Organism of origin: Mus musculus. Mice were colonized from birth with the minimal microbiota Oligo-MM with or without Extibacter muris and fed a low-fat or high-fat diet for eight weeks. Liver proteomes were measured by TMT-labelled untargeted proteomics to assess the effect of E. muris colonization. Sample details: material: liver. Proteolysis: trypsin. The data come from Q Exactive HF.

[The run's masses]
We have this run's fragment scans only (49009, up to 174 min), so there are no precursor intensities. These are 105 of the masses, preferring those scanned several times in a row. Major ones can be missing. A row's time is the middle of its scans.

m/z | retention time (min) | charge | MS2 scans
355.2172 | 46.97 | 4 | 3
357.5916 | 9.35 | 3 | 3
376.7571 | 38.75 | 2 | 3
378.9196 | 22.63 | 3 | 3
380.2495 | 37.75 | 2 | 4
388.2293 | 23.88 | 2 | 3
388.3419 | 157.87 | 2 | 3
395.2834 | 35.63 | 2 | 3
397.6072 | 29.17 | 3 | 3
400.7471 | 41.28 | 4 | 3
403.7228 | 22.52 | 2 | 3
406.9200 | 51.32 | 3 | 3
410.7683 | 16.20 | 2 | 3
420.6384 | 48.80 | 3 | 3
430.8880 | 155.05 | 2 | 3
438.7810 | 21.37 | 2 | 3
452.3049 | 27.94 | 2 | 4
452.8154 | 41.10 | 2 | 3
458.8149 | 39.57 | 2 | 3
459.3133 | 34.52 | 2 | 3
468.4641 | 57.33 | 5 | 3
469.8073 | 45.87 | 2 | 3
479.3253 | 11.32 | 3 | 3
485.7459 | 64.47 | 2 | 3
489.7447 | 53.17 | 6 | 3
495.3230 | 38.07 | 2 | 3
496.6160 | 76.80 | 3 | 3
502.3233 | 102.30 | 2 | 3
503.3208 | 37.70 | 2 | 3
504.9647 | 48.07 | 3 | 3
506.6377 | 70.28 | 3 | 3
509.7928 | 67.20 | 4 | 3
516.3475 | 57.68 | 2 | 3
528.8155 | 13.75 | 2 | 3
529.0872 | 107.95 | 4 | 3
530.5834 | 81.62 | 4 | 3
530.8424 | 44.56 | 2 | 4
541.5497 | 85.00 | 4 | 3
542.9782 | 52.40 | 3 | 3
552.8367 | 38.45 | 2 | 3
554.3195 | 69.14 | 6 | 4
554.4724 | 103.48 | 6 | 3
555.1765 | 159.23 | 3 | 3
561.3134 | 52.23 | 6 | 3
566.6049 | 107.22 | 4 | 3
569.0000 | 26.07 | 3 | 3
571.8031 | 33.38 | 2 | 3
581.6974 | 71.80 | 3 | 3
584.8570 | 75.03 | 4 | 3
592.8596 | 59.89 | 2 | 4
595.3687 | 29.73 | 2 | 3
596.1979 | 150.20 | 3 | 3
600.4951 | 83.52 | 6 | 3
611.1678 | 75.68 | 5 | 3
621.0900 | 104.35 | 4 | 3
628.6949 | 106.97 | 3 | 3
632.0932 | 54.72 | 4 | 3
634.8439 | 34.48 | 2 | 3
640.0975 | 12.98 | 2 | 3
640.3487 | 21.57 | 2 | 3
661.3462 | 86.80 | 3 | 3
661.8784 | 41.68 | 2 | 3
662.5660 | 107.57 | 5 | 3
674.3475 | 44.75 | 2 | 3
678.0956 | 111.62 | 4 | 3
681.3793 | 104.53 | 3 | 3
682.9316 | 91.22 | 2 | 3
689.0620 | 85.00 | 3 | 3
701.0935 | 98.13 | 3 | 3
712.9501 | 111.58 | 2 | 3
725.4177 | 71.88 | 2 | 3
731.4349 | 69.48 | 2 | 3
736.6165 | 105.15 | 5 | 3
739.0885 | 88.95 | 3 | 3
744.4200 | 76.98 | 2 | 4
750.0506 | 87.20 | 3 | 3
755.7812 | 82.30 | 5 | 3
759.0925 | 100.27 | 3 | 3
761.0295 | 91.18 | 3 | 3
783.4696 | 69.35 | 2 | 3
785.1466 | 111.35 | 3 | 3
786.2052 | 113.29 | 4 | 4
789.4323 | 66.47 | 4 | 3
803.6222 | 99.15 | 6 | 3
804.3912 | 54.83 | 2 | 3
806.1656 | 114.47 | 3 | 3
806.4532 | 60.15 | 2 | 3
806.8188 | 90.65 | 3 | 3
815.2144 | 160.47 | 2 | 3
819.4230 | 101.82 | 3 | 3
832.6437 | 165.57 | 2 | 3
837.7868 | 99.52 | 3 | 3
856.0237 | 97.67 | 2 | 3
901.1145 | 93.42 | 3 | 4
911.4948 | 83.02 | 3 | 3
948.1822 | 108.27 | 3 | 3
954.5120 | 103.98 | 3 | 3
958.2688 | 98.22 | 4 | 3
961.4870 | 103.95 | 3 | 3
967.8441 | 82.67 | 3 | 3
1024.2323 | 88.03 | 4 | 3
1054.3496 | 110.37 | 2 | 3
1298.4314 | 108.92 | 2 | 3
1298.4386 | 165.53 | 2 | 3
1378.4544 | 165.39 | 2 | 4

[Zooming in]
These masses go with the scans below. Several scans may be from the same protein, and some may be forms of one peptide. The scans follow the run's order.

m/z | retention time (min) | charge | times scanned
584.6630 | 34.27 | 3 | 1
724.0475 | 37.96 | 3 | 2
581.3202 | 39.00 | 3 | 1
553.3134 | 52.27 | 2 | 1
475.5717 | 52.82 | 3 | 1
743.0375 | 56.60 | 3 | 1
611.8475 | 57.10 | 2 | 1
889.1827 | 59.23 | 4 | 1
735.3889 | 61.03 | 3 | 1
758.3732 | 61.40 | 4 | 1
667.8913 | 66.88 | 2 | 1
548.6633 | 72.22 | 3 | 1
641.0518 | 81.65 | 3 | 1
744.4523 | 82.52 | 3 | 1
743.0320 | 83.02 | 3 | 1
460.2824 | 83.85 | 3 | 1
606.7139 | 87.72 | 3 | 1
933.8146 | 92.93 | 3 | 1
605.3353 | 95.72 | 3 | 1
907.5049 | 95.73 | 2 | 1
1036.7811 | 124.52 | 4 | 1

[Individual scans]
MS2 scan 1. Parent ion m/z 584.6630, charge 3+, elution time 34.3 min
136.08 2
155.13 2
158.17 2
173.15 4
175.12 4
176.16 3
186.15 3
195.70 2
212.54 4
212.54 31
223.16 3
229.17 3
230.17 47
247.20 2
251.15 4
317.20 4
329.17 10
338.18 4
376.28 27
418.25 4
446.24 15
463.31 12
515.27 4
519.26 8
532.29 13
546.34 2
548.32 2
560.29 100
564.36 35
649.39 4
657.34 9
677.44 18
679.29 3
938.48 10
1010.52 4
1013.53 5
Peak annotations:
ion	m/z
HL-CO internal	223.16
whole tag	230.17
HL internal	251.15
b1	317.20
SHL internal	338.18
y1	376.28
a2	418.25
b2	446.24
y2	463.31
a3	532.29
y3-H2O	546.34
y8²⁺	548.32
b3	560.29
y3	564.36
b4	657.34
y4	677.44
b7	938.48
ID: (+229.16)-SENPPPSHLTSK(+229.16)
Certainty: near certain, 99%
Protein: G protein-regulated inducer of neurite outgrowth 3 (Gprin3, Q8BWS5)

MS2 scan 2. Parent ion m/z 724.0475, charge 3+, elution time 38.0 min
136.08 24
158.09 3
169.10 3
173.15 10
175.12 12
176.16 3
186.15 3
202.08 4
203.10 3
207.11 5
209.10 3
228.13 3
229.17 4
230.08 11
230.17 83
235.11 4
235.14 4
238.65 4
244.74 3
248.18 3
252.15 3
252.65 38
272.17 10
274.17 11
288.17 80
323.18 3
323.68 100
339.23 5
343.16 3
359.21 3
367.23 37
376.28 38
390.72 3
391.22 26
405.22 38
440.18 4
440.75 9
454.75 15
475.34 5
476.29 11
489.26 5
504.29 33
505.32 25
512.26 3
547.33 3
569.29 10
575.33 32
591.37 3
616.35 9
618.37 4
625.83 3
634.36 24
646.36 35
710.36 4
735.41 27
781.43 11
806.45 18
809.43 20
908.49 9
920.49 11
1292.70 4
Peak annotations:
ion	m/z
immonium Y	136.08
N(+0.98)N-CO internal	202.08
AY-CO internal	207.11
HA internal	209.10
NL internal	228.13
N(+0.98)N internal	230.08
whole tag	230.17
AY internal	235.11
b2²⁺	252.65
b3²⁺	288.17
b4²⁺	323.68
a1	339.23
N(+0.98)NL internal	343.16
b1	367.23
y1	376.28
b5²⁺	405.22
b6²⁺	454.75
a2	476.29
b2	504.29
y2	505.32
b7²⁺	512.26
a3	547.33
b8²⁺	569.29
b3	575.33
y3-H2O	616.35
a4	618.37
b9²⁺	625.83
y3	634.36
b4	646.36
y4	735.41
a5	781.43
y5	806.45
b5	809.43
b6	908.49
y6	920.49
ID: (+229.16)-HHAAYVN(+0.98)NLNATEEK(+229.16)
Certainty: very likely, 95%
Not ruled out: (+229.16)-HHAAYVNN(+0.98)LNATEEK(+229.16) (long shot, 5%)
The fragments leave the site open.
Protein: Superoxide dismutase [Mn], mitochondrial (Sod2, P09671)

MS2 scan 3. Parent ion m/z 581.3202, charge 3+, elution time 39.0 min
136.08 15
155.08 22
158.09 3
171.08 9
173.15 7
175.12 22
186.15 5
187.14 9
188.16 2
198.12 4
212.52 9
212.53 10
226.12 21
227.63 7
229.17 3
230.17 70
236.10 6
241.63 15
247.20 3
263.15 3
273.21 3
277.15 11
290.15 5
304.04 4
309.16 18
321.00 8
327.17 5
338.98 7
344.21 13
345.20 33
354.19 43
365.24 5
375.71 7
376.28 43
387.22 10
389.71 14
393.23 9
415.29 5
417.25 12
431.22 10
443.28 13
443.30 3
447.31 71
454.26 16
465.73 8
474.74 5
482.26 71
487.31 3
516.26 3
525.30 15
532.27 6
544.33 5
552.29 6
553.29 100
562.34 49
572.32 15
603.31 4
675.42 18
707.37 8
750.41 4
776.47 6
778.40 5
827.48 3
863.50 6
Peak annotations:
ion	m/z
PG internal	155.08
APG internal	226.12
whole tag	230.17
b2²⁺	241.63
b3²⁺	277.15
PGAT internal	327.17
b1	345.20
b5²⁺	354.19
y1	376.28
b6²⁺	389.71
b7-H2O²⁺	431.22
y2	447.31
a2	454.26
b8-H2O²⁺	474.74
b2	482.26
a3	525.30
y3-H2O	544.33
b3	553.29
y3	562.34
y4	675.42
b5	707.37
a6	750.41
y5	776.47
b6	778.40
y6	863.50
ID: (+229.16)-DHAPGATSTLDAK(+229.16)
Certainty: near certain, 99%
Protein: G protein-regulated inducer of neurite outgrowth 3 (Gprin3, Q8BWS5)

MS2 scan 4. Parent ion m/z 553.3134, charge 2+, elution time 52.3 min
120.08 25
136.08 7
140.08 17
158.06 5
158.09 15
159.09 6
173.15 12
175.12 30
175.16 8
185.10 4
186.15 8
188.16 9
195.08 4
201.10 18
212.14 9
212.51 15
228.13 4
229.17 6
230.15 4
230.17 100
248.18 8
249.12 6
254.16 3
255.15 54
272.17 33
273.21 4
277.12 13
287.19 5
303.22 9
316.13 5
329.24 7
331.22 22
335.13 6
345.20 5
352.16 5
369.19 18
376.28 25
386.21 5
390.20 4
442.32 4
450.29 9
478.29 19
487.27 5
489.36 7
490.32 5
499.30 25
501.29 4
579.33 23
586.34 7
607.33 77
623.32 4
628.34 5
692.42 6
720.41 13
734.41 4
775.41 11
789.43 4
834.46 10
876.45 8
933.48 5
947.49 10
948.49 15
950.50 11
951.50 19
Peak annotations:
ion	m/z
immonium F	120.08
y1-NH3	158.09
y1	175.12
IN internal	228.13
whole tag	230.17
FE-CO internal	249.12
y2-H2O	254.16
y2-NH3	255.15
y2	272.17
FE internal	277.12
a1	303.22
b1	331.22
y3-NH3	369.19
y3	386.21
FEI internal	390.20
a2	450.29
b2	478.29
y4	499.30
a3	579.33
b3	607.33
y5	628.34
a4	692.42
b4	720.41
y6	775.41
b5	834.46
ID: (+229.16)-TFEINPR
Certainty: near certain, 99%
Protein: Endoplasmin (Hsp90b1, P08113)

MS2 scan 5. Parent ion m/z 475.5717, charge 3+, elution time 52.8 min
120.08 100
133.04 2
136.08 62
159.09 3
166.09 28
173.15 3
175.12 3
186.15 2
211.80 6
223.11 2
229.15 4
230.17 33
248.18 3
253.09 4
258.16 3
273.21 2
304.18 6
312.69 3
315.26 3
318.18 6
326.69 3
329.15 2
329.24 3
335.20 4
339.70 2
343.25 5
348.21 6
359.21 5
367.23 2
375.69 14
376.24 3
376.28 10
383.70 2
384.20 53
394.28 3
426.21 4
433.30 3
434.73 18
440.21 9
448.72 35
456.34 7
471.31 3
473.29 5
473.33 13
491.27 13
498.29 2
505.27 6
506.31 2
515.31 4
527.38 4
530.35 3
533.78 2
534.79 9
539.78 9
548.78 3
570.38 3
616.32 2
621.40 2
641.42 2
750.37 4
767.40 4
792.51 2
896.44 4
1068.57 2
Peak annotations:
ion	m/z
immonium F	120.08
immonium Y	136.08
y1	166.09
whole tag	230.17
HD internal	253.09
b2²⁺	258.16
b3-NH3²⁺	318.18
b3²⁺	326.69
y2	329.15
b1	359.21
b4-NH3²⁺	375.69
b4²⁺	384.20
b5-NH3²⁺	440.21
b5²⁺	448.72
b2-NH3	498.29
b6²⁺	505.27
b2	515.31
b7-H2O²⁺	539.78
b7²⁺	548.78
b4-NH3	750.37
b4	767.40
b5	896.44
ID: (+229.16)-ERHDELSYF
Certainty: near certain, 99%
Protein: Cystatin-B (Cstb, Q62426)

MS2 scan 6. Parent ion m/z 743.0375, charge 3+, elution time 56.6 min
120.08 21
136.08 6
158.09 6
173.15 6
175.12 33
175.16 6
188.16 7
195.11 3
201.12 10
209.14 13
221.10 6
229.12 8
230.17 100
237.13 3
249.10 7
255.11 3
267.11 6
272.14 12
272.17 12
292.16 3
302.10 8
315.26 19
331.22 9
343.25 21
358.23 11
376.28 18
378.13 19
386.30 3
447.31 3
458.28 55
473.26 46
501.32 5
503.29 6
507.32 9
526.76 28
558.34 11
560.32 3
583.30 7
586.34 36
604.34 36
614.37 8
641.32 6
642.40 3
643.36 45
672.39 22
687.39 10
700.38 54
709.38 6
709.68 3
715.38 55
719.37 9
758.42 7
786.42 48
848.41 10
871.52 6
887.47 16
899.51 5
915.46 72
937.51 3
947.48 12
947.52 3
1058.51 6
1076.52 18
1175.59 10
Peak annotations:
ion	m/z
y1-NH3	158.09
y1	175.12
DL-CO internal	201.12
HV-CO internal	209.14
DL internal	229.12
whole tag	230.17
HV internal	237.13
EH-H2O internal	249.10
EH internal	267.11
y2-NH3	272.14
b1	358.23
b2	473.26
y4	503.29
b7²⁺	526.76
a3	558.34
b3	586.34
y5	604.34
a4	687.39
b4	715.38
y6	719.37
a5	758.42
b5	786.42
y7	848.41
a6	887.47
b6	915.46
y8	947.48
y9-H2O	1058.51
y9	1076.52
y10	1175.59
ID: (+229.16)-QDLEAEHVEVEDTTLNR
Certainty: near certain, 99%
Protein: BolA-like protein 2 (Bola2, Q8BGS2)

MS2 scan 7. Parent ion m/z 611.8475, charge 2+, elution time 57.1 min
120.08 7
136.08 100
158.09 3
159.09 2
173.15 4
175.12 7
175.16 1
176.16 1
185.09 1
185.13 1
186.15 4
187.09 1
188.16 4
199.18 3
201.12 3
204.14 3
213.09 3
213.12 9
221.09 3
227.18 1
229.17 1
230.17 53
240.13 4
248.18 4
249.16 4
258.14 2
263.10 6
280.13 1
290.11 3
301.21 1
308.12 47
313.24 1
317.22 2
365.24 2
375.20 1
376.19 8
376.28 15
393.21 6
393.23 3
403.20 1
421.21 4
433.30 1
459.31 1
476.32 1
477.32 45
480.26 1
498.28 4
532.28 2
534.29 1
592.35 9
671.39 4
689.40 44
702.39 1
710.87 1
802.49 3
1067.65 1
Peak annotations:
ion	m/z
immonium Y	136.08
PD-CO internal	185.09
LL-CO internal	199.18
PD internal	213.09
GY internal	221.09
LL internal	227.18
whole tag	230.17
a3	280.13
b3-H2O	290.11
b3	308.12
y1	376.28
a4	393.21
y5-NH3²⁺	393.23
b4-H2O	403.20
b4	421.21
y2-H2O	459.31
y2	477.32
b5	534.29
y3	592.35
y4-H2O	671.39
y4	689.40
y5	802.49
ID: SGYLLPDTK(+229.16)
Certainty: near certain, 99%
Protein: Endoplasmin (Hsp90b1, P08113)

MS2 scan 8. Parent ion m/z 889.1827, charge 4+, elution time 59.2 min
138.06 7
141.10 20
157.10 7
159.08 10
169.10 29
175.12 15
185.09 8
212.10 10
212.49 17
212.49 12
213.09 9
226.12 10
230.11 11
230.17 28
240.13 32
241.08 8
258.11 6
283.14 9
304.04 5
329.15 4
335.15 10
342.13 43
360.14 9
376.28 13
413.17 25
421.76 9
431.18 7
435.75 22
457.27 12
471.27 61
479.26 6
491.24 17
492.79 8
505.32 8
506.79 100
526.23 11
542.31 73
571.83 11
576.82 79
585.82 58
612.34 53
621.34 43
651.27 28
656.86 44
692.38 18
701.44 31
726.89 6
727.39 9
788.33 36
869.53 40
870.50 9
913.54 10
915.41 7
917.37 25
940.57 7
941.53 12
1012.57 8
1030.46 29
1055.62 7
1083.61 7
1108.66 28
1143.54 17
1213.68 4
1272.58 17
Peak annotations:
ion	m/z
PA-CO internal	141.10
GV internal	157.10
AS internal	159.08
PA internal	169.10
y1	175.12
SP internal	185.09
AAS-H2O internal	212.10
PAG internal	226.12
AAS internal	230.11
whole tag	230.17
PAA internal	240.13
QE internal	258.11
PAGG internal	283.14
EAQ internal	329.15
y2	335.15
b7²⁺	435.75
b8²⁺	471.27
y4	491.24
b9²⁺	506.79
b10²⁺	542.31
b11-H2O²⁺	576.82
b11²⁺	585.82
b12-H2O²⁺	612.34
b12²⁺	621.34
y5	651.27
b13²⁺	656.86
b14²⁺	692.38
b15-H2O²⁺	726.89
b15-H2O²⁺ 13C	727.39
y6	788.33
b7	870.50
a8	913.54
y7	917.37
b8	941.53
b9	1012.57
y8	1030.46
a10	1055.62
b10	1083.61
y9	1143.54
y10	1272.58
ID: (+229.16)-RPAASSAAAASAAASSPAGGGGEAQELLEHC(+57.02)GVC(+57.02)R
Certainty: near certain, 99%
Protein: Transcription intermediary factor 1-beta (Trim28, Q62318)

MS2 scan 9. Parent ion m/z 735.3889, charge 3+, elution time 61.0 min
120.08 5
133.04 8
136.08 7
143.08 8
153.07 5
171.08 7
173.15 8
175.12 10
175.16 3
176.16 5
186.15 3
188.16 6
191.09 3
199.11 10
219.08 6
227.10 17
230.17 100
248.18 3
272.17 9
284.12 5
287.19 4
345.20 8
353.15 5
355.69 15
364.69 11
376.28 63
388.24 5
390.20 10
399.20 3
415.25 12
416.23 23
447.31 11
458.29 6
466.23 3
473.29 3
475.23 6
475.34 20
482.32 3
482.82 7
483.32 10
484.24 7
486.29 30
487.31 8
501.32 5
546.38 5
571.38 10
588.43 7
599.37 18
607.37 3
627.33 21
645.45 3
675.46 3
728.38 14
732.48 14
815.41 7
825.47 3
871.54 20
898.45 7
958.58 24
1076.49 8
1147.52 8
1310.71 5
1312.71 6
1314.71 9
Peak annotations:
ion	m/z
immonium C(cam)	133.04
whole tag	230.17
PEG internal	284.12
b1	345.20
y1	376.28
a2	388.24
b2	416.23
y2	475.34
PEGSL internal	484.24
y3	588.43
b4	627.33
y4	675.46
b5	728.38
y5	732.48
b6	815.41
b7-H2O	898.45
y7	958.58
b8	1076.49
b9	1147.52
ID: (+229.16)-DAPNTSTC(+57.02)AVPEGSLVK(+229.16)
Certainty: very likely, 90%
Protein: G protein-regulated inducer of neurite outgrowth 3 (Gprin3, Q8BWS5)
Looks chimeric with: (+229.16)-GQALPEVVAK(+229.16) (2+, m/z 735.46): b2 415.25, y2 447.31, b3 486.29, y3 546.38, b4 599.37, y4 645.45, b6 825.47, y6 871.54

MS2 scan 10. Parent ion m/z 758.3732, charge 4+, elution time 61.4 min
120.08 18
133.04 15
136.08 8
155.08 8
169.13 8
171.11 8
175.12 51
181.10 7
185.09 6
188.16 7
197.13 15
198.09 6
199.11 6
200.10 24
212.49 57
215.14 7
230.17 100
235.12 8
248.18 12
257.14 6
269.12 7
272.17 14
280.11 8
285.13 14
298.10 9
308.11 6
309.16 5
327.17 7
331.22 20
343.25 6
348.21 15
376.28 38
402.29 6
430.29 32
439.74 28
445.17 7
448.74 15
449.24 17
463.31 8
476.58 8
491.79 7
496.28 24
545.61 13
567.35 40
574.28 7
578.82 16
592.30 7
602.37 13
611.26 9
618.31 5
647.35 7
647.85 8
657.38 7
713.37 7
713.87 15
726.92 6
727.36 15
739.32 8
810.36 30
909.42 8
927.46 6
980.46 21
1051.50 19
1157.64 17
Peak annotations:
ion	m/z
immonium F	120.08
immonium C(cam)	133.04
y1	175.12
whole tag	230.17
PTQ-H2O internal	309.16
PTQ internal	327.17
b1	331.22
b4²⁺	348.21
a2	402.29
b2	430.29
b6-H2O²⁺	439.74
FHC(+57.02) internal	445.17
b6²⁺	448.74
b6²⁺ 13C	449.24
b7-H2O²⁺	496.28
b3	567.35
b8²⁺	578.82
y4	611.26
b9²⁺	647.35
b9²⁺ 13C	647.85
b10²⁺	727.36
y5	739.32
y6	810.36
y7	909.42
y8	980.46
y9	1051.50
ID: (+229.16)-TVHQNSIFHC(+57.02)PTQAQAAVAQC(+57.02)FER via the M+1 peak
Certainty: near certain, 98%
Protein: Kynurenine--oxoglutarate transaminase 1 (Kyat1, Q8BTY1)

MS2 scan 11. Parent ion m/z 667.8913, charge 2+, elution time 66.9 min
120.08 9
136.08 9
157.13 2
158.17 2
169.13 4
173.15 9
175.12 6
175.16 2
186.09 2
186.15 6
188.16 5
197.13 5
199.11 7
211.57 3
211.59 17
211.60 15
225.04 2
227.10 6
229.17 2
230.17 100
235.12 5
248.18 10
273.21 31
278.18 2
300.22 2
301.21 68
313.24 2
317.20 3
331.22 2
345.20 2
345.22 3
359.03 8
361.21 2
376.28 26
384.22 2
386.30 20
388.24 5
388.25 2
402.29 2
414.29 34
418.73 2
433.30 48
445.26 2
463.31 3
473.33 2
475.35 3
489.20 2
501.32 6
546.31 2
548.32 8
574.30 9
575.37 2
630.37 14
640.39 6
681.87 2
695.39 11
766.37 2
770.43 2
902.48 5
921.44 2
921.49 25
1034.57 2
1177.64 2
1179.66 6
Peak annotations:
ion	m/z
immonium F	120.08
PE-CO internal	199.11
PE internal	227.10
whole tag	230.17
a1	273.21
b1	301.21
y1	376.28
a2	386.30
b2	414.29
y2	433.30
PEFD internal	489.20
y3	548.32
b4	640.39
y4	695.39
b6	902.48
y6	921.49
y7	1034.57
ID: (+229.16)-ALPEFDGK(+229.16)
Certainty: near certain, 99%
Protein: Endoplasmin (Hsp90b1, P08113)

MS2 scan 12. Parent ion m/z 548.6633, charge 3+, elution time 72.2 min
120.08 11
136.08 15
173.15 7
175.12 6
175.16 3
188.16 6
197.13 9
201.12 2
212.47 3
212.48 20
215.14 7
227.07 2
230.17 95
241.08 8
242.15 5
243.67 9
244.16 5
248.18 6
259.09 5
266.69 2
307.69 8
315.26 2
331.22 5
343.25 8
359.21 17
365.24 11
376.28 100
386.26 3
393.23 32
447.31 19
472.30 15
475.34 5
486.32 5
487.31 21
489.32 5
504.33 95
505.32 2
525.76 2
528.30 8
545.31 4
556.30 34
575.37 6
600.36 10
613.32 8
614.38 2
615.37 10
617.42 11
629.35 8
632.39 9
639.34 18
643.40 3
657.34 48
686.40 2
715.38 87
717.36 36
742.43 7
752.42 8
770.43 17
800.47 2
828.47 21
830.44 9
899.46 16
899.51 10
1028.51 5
Peak annotations:
ion	m/z
whole tag	230.17
LQ internal	242.15
y3-NH3²⁺	244.16
a1	331.22
b1	359.21
y1	376.28
y2	447.31
b2	472.30
y3-H2O	486.32
y3-NH3	487.31
y3	504.33
b3	600.36
y4-H2O	614.38
y4-NH3	615.37
y4	632.39
b4	715.38
a5	800.47
b5	828.47
b6	899.51
ID: (+229.16)-ELQDLALQGAK(+229.16)
Certainty: near certain, 99%
Protein: Chromogranin-A (Chga, P26339)
Looks chimeric with: (+229.16)-YYTLEEIQK(+229.16) (3+, m/z 548.98): b2 556.30, y3 617.42, b3 657.34, b4 770.43, b6 1028.51

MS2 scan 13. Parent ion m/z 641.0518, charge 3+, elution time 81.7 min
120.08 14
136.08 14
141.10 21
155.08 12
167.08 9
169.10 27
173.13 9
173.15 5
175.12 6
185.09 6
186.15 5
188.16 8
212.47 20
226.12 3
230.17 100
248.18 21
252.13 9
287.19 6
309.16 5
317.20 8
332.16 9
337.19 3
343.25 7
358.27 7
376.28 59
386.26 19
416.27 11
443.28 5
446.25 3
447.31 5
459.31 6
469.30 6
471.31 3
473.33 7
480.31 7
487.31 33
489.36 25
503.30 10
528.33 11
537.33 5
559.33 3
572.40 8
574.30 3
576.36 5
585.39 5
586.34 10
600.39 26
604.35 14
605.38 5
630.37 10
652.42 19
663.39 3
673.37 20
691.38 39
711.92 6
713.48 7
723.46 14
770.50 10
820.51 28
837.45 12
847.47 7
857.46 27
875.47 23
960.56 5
Peak annotations:
ion	m/z
immonium Y	136.08
whole tag	230.17
b1	317.20
PAY internal	332.16
y1-H2O	358.27
y1	376.28
b2	416.27
y2	489.36
b3	503.30
a4	576.36
b4-H2O	586.34
b4	604.35
y3	652.42
a5	663.39
b5-H2O	673.37
b5	691.38
y4	723.46
y5	820.51
a7	847.47
b7-H2O	857.46
b7	875.47
ID: (+229.16)-SVSTSPSILPAYLK(+229.16)
Certainty: near certain, 99%
Protein: G protein-regulated inducer of neurite outgrowth 3 (Gprin3, Q8BWS5)

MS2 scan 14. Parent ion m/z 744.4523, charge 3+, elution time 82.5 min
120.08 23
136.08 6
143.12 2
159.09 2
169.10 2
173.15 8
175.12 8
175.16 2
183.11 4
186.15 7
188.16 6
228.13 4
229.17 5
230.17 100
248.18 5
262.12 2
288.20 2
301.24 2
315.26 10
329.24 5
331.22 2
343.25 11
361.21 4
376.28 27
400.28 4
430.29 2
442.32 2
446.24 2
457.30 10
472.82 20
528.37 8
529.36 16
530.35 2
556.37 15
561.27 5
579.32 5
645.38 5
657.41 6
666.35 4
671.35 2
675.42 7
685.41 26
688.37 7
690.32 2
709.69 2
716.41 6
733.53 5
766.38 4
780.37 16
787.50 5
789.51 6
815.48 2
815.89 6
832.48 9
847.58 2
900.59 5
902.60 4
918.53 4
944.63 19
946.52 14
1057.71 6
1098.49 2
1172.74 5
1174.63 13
Peak annotations:
ion	m/z
immonium F	120.08
NI internal	228.13
whole tag	230.17
FN internal	262.12
a1	315.26
b1	343.25
y1	376.28
b2	400.28
b3	457.30
y4²⁺	472.82
a4	528.37
y5²⁺	529.36
b4	556.37
a5	657.41
b5	685.41
y2	733.53
b6	832.48
y3	847.58
a7	918.53
y4	944.63
b7	946.52
y5	1057.71
y6	1172.74
b9	1174.63
ID: (+229.16)-LGGVEFNIDLPNK(+229.16)K(+229.16)
Certainty: near certain, 99%
Protein: Copper transport protein ATOX1 (Atox1, O08997)

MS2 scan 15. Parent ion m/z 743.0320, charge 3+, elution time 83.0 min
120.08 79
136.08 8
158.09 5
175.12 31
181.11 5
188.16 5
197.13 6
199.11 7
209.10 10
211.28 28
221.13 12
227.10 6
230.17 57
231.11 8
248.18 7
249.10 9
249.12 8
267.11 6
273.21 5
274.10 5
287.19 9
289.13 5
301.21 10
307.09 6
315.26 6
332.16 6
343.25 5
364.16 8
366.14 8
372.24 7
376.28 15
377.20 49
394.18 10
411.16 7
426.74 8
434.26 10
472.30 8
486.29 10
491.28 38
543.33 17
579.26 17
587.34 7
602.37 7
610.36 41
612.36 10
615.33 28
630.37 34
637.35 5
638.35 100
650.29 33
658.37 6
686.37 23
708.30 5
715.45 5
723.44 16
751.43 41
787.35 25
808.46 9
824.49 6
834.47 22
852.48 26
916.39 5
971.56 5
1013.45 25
Peak annotations:
ion	m/z
immonium F	120.08
y1-NH3	158.09
y1	175.12
HA-CO internal	181.11
PE-CO internal	199.11
HA internal	209.10
TF-CO internal	221.13
PE internal	227.10
whole tag	230.17
TF-H2O internal	231.11
EH-H2O internal	249.10
TF internal	249.12
EH internal	267.11
ASD internal	274.10
b1	287.19
y2-NH3	289.13
PEH internal	364.16
y3	377.20
y7²⁺	394.18
HASD internal	411.16
b2	434.26
b3	491.28
y5	579.26
a4	610.36
b4	638.35
y6	650.29
a5	723.44
b5	751.43
y7	787.35
a6	824.49
b6-H2O	834.47
b6	852.48
y8	916.39
y9	1013.45
ID: (+229.16)-GFGFITFTNPEHASDAMR
Certainty: near certain, 99%
Protein: RNA-binding protein 3 (Rbm3, O89086)

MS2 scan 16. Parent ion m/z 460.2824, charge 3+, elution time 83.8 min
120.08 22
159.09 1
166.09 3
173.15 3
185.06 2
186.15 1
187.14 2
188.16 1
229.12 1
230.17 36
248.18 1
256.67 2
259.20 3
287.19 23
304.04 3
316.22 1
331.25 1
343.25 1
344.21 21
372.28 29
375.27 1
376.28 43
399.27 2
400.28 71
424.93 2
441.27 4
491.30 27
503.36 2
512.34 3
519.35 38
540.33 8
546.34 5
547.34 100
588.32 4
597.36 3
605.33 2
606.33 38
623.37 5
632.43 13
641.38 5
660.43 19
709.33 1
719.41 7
Peak annotations:
ion	m/z
immonium F	120.08
ID internal	229.12
whole tag	230.17
a1	259.20
b1	287.19
a2	372.28
y1	376.28
b2	400.28
y2	491.30
a3	519.35
b3	547.34
y3-H2O	588.32
y3	606.33
a4	632.43
b4	660.43
y4	719.41
ID: (+229.16)-GLFIIDDK(+229.16)
Certainty: near certain, 99%
Protein: Peroxiredoxin-1 (Prdx1, P35700) (or a close relative)

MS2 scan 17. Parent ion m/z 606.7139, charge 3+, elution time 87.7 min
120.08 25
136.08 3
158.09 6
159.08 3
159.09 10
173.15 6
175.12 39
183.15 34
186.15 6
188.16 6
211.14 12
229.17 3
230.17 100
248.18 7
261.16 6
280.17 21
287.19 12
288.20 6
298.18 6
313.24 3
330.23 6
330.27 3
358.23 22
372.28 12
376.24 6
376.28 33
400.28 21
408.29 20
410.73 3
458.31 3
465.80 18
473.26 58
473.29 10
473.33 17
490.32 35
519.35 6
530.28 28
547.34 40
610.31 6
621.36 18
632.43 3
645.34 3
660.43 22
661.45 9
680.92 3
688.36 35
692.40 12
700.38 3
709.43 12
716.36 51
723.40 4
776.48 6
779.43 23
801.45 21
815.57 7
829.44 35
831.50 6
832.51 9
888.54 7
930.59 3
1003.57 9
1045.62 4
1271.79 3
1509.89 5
Compared with scan 16, the neutral mass is about 439.29 Da heavier. The peaks in common include scan 16's b1, b2, b3 and b4. Shifted by that mass: that scan's y1 to 815.57 (y5 here), y2 to 930.59 (y6 here), y3 to 1045.62 (y7 here).
Peak annotations:
ion	m/z
immonium F	120.08
y1-NH3	158.09
y1	175.12
whole tag	230.17
b1	287.19
y2	288.20
a2	372.28
b2	400.28
y5²⁺	408.29
y4	458.31
y6²⁺	465.80
a3	519.35
b3	547.34
a4	632.43
DDK(+229.16)G internal	645.34
b4	660.43
b8²⁺	680.92
b9²⁺	709.43
y5	815.57
b6	888.54
y6	930.59
b7	1003.57
y7	1045.62
y9	1271.79
ID: (+229.16)-GLFIIDDK(+229.16)GILR
Certainty: near certain, 99%
Protein: Peroxiredoxin-1 (Prdx1, P35700)

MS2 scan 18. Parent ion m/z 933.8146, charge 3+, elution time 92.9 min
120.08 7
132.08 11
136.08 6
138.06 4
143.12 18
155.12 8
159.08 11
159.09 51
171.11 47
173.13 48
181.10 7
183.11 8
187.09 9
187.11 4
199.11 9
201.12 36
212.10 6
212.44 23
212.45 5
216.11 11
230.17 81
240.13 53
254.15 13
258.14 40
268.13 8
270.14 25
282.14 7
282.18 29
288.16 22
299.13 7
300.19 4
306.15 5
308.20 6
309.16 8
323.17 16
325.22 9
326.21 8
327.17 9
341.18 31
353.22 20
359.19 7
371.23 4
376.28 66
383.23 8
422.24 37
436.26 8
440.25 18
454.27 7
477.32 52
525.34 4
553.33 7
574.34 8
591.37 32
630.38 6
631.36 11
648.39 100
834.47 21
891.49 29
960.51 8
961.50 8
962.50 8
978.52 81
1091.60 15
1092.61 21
Peak annotations: none
ID: no confident match

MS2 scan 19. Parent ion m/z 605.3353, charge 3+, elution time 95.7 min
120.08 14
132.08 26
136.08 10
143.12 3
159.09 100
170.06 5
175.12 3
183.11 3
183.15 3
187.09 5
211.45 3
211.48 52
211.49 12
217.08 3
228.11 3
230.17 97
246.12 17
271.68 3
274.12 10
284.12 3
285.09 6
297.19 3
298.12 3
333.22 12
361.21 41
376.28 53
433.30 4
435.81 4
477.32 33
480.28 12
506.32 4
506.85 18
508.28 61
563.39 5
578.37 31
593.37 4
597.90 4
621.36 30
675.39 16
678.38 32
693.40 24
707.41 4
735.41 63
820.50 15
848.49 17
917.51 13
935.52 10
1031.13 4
Peak annotations:
ion	m/z
immonium F	120.08
immonium W	159.09
DT internal	217.08
whole tag	230.17
SW-CO internal	246.12
SW internal	274.12
a1	333.22
b1	361.21
y1	376.28
y2	477.32
a2	480.28
b2	508.28
y3	578.37
a3	593.37
b3	621.36
y4-H2O	675.39
b4	678.38
y4	693.40
a5	707.41
b5	735.41
a6	820.50
b6	848.49
b7-H2O	917.51
b7	935.52
ID: (+229.16)-MFIGGLSWDTTK(+229.16)
Certainty: near certain, 99%
Protein: Heterogeneous nuclear ribonucleoprotein D0 (Hnrnpd, Q60668)

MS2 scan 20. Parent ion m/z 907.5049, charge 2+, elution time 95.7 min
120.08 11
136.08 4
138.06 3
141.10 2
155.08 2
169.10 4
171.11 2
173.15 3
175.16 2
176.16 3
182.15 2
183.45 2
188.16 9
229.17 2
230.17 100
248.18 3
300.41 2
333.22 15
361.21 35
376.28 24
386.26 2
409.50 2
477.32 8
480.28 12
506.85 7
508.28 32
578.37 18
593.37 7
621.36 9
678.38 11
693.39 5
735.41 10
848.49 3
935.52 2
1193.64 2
The same neutral mass as scan 19, in a different charge state and at about the same time. Shared peaks include scan 19's b4, b5, b6, b7, y1, y2, y3 and y4.
Peak annotations:
ion	m/z
immonium F	120.08
IG internal	171.11
whole tag	230.17
a1	333.22
b1	361.21
y1	376.28
y2	477.32
a2	480.28
b2	508.28
y3	578.37
a3	593.37
b3	621.36
b4	678.38
y4	693.39
b5	735.41
b6	848.49
b7	935.52
y9	1193.64
ID: (+229.16)-MFIGGLSWDTTK(+229.16)
Certainty: very likely, 90%
Protein: Heterogeneous nuclear ribonucleoprotein D0 (Hnrnpd, Q60668)

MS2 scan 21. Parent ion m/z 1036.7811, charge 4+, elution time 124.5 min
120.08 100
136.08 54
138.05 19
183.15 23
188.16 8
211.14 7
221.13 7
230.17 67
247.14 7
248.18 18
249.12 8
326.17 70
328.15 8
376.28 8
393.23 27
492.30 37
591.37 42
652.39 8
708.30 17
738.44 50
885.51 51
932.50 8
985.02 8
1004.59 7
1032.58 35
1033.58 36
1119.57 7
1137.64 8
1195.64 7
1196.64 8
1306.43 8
Peak annotations:
ion	m/z
immonium F	120.08
immonium Y	136.08
PL-CO internal	183.15
PL internal	211.14
FT-CO internal	221.13
whole tag	230.17
VF internal	247.14
FT internal	249.12
PLD internal	326.17
PTE internal	328.15
y1	376.28
b1	393.23
b2	492.30
b3	591.37
y3	652.39
b4	738.44
b5	885.51
a6	1004.59
b6	1032.58
b6 13C	1033.58
b7	1195.64
b7 13C	1196.64
ID: (+229.16)-YVVFFFYPLDFTFVC(+57.02)PTEIIAFSDRADEFK(+229.16) via the M+2 peak
Certainty: very likely, 90%
Protein: Peroxiredoxin-1 (Prdx1, P35700)

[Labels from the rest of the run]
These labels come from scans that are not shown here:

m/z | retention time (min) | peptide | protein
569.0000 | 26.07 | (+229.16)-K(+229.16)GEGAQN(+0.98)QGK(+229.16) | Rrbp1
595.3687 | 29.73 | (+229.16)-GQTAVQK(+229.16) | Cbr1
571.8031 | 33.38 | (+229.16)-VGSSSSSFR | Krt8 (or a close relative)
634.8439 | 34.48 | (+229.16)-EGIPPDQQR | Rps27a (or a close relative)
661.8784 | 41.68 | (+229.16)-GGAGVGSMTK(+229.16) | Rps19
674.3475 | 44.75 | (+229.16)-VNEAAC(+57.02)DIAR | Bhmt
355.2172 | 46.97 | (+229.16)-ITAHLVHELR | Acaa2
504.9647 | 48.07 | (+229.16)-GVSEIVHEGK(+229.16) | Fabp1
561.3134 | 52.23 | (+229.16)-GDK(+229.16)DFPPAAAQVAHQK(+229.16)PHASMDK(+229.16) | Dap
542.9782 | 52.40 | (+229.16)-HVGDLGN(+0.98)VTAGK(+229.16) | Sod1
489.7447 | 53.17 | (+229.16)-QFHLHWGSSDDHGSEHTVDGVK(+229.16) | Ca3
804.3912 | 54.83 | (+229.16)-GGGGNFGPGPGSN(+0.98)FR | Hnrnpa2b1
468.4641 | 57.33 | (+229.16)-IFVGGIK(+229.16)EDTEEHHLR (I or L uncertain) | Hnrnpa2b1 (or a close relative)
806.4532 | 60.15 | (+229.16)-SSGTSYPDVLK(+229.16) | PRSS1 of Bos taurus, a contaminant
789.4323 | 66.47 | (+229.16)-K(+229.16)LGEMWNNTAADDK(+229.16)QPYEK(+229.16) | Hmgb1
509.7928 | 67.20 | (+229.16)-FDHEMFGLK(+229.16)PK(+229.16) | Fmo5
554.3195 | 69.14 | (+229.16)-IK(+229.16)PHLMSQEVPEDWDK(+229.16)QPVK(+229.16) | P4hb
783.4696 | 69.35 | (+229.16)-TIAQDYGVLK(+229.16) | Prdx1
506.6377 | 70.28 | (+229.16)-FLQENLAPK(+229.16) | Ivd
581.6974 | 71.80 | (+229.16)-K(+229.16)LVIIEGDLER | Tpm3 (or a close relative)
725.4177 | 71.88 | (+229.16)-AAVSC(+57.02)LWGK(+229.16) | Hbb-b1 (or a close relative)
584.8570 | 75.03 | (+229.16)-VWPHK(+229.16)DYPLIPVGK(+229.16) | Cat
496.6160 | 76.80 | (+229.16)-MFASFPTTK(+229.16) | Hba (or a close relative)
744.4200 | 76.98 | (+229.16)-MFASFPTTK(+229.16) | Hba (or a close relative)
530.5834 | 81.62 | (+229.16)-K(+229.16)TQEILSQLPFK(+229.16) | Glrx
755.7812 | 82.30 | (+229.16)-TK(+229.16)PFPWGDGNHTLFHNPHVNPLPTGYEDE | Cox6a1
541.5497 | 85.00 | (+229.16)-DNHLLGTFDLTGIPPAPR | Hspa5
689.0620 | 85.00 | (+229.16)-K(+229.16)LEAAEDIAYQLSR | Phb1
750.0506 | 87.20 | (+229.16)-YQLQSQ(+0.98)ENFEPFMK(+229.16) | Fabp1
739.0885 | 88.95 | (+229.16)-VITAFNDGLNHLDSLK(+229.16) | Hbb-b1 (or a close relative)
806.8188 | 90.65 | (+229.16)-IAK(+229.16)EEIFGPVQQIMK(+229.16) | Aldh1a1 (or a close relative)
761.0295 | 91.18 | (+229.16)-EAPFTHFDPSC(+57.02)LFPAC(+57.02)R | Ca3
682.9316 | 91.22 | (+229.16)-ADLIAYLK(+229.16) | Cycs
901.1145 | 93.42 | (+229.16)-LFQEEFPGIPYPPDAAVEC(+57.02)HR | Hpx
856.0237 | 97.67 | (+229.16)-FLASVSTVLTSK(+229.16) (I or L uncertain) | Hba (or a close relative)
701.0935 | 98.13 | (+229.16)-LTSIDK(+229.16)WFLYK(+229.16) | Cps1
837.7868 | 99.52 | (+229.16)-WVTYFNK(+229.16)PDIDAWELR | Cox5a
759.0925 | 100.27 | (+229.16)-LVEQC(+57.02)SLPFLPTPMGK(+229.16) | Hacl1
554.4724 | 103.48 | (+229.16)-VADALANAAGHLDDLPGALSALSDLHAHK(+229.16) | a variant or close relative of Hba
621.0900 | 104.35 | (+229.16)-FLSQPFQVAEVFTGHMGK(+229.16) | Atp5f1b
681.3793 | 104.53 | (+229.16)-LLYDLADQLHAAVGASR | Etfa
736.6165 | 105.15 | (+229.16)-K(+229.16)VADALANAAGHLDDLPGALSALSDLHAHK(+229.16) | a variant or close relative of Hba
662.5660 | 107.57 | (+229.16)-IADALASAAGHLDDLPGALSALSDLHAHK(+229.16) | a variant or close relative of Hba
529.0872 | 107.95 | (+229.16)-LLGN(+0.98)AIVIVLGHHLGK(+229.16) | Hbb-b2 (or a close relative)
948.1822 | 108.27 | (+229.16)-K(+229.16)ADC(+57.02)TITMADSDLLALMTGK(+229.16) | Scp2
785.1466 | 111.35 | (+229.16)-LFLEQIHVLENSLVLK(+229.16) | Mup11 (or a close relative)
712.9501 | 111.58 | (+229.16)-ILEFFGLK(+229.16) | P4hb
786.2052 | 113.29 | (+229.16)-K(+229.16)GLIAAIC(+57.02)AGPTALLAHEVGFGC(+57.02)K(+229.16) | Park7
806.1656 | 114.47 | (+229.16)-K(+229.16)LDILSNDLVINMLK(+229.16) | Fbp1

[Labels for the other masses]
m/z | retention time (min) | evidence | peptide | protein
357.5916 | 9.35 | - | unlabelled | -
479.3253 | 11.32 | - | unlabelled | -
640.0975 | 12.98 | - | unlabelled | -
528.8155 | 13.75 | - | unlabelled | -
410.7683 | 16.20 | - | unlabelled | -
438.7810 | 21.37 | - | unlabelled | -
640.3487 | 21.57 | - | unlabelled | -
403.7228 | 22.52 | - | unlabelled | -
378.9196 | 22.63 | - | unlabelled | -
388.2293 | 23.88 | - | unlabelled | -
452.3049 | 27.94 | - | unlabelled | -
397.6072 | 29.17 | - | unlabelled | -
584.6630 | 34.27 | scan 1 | (+229.16)-SENPPPSHLTSK(+229.16) | Gprin3
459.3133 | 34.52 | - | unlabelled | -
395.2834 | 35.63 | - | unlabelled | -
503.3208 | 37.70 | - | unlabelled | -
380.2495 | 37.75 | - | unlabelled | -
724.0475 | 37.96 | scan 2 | (+229.16)-HHAAYVN(+0.98)NLNATEEK(+229.16) (site uncertain) | Sod2
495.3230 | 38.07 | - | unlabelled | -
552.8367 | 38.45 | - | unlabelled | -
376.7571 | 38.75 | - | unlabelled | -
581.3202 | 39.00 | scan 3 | (+229.16)-DHAPGATSTLDAK(+229.16) | Gprin3
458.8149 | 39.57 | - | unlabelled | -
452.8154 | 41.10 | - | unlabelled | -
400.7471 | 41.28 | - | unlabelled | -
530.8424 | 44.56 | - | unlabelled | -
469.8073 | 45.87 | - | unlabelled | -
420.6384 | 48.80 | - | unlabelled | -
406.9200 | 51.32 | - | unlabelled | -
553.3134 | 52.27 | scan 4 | (+229.16)-TFEINPR | Hsp90b1
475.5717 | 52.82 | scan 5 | (+229.16)-ERHDELSYF | Cstb
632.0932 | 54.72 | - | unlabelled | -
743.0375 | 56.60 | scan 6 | (+229.16)-QDLEAEHVEVEDTTLNR | Bola2
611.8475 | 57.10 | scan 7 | SGYLLPDTK(+229.16) | Hsp90b1
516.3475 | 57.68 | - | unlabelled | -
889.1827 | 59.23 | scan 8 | (+229.16)-RPAASSAAAASAAASSPAGGGGEAQELLEHC(+57.02)GVC(+57.02)R | Trim28
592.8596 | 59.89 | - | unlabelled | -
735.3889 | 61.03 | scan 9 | (+229.16)-DAPNTSTC(+57.02)AVPEGSLVK(+229.16) | Gprin3
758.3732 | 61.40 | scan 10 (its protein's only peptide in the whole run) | (+229.16)-TVHQNSIFHC(+57.02)PTQAQAAVAQC(+57.02)FER via the M+1 peak | Kyat1 (rests on one peptide)
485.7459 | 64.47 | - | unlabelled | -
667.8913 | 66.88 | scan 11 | (+229.16)-ALPEFDGK(+229.16) | Hsp90b1
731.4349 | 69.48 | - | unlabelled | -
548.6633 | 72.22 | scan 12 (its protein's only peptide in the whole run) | (+229.16)-ELQDLALQGAK(+229.16) | Chga (rests on one peptide)
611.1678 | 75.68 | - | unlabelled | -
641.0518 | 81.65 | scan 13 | (+229.16)-SVSTSPSILPAYLK(+229.16) | Gprin3
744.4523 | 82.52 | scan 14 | (+229.16)-LGGVEFNIDLPNK(+229.16)K(+229.16) | Atox1
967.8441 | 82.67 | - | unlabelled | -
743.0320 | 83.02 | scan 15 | (+229.16)-GFGFITFTNPEHASDAMR | Rbm3
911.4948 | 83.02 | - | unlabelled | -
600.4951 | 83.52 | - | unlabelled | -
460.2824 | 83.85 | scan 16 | (+229.16)-GLFIIDDK(+229.16) | Prdx1 (or a close relative)
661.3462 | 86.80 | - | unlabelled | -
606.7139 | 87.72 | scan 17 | (+229.16)-GLFIIDDK(+229.16)GILR | Prdx1
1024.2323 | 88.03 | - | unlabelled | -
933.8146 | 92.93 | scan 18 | unlabelled | -
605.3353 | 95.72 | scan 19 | (+229.16)-MFIGGLSWDTTK(+229.16) | Hnrnpd
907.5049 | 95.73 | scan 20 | (+229.16)-MFIGGLSWDTTK(+229.16) | Hnrnpd
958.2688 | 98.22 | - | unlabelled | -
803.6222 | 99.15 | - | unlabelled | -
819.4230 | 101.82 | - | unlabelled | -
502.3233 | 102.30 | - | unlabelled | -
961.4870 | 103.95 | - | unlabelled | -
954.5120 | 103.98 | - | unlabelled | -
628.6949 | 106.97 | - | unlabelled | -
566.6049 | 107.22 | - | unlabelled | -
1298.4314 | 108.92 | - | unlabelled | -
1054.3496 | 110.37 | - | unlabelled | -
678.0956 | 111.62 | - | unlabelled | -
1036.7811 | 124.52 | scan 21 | (+229.16)-YVVFFFYPLDFTFVC(+57.02)PTEIIAFSDRADEFK(+229.16) via the M+2 peak | Prdx1
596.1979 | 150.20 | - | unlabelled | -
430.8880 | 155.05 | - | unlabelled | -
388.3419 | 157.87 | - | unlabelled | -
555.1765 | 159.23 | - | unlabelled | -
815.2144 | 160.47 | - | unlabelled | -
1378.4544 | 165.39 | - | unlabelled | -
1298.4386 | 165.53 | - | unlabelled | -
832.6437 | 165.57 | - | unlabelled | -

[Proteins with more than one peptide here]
- Scans 1, 3, 9 and 13: 4 peptides of G protein-regulated inducer of neurite outgrowth 3 (Gprin3, Q8BWS5). These scans cover residues 139-155, 253-264, 323-336 and 537-549 of its 763 residues.
- Scans 4, 7 and 11: 3 peptides of Endoplasmin (Hsp90b1, P08113). These scans cover residues 579-586, 684-690 and 725-733 of its 802 residues.
- Scans 16, 17 and 21: 3 peptides of Peroxiredoxin-1 (Prdx1, P35700). These scans cover residues 38-67 and 129-140 of its 199 residues. 1 of the peptides could also come from a close relative.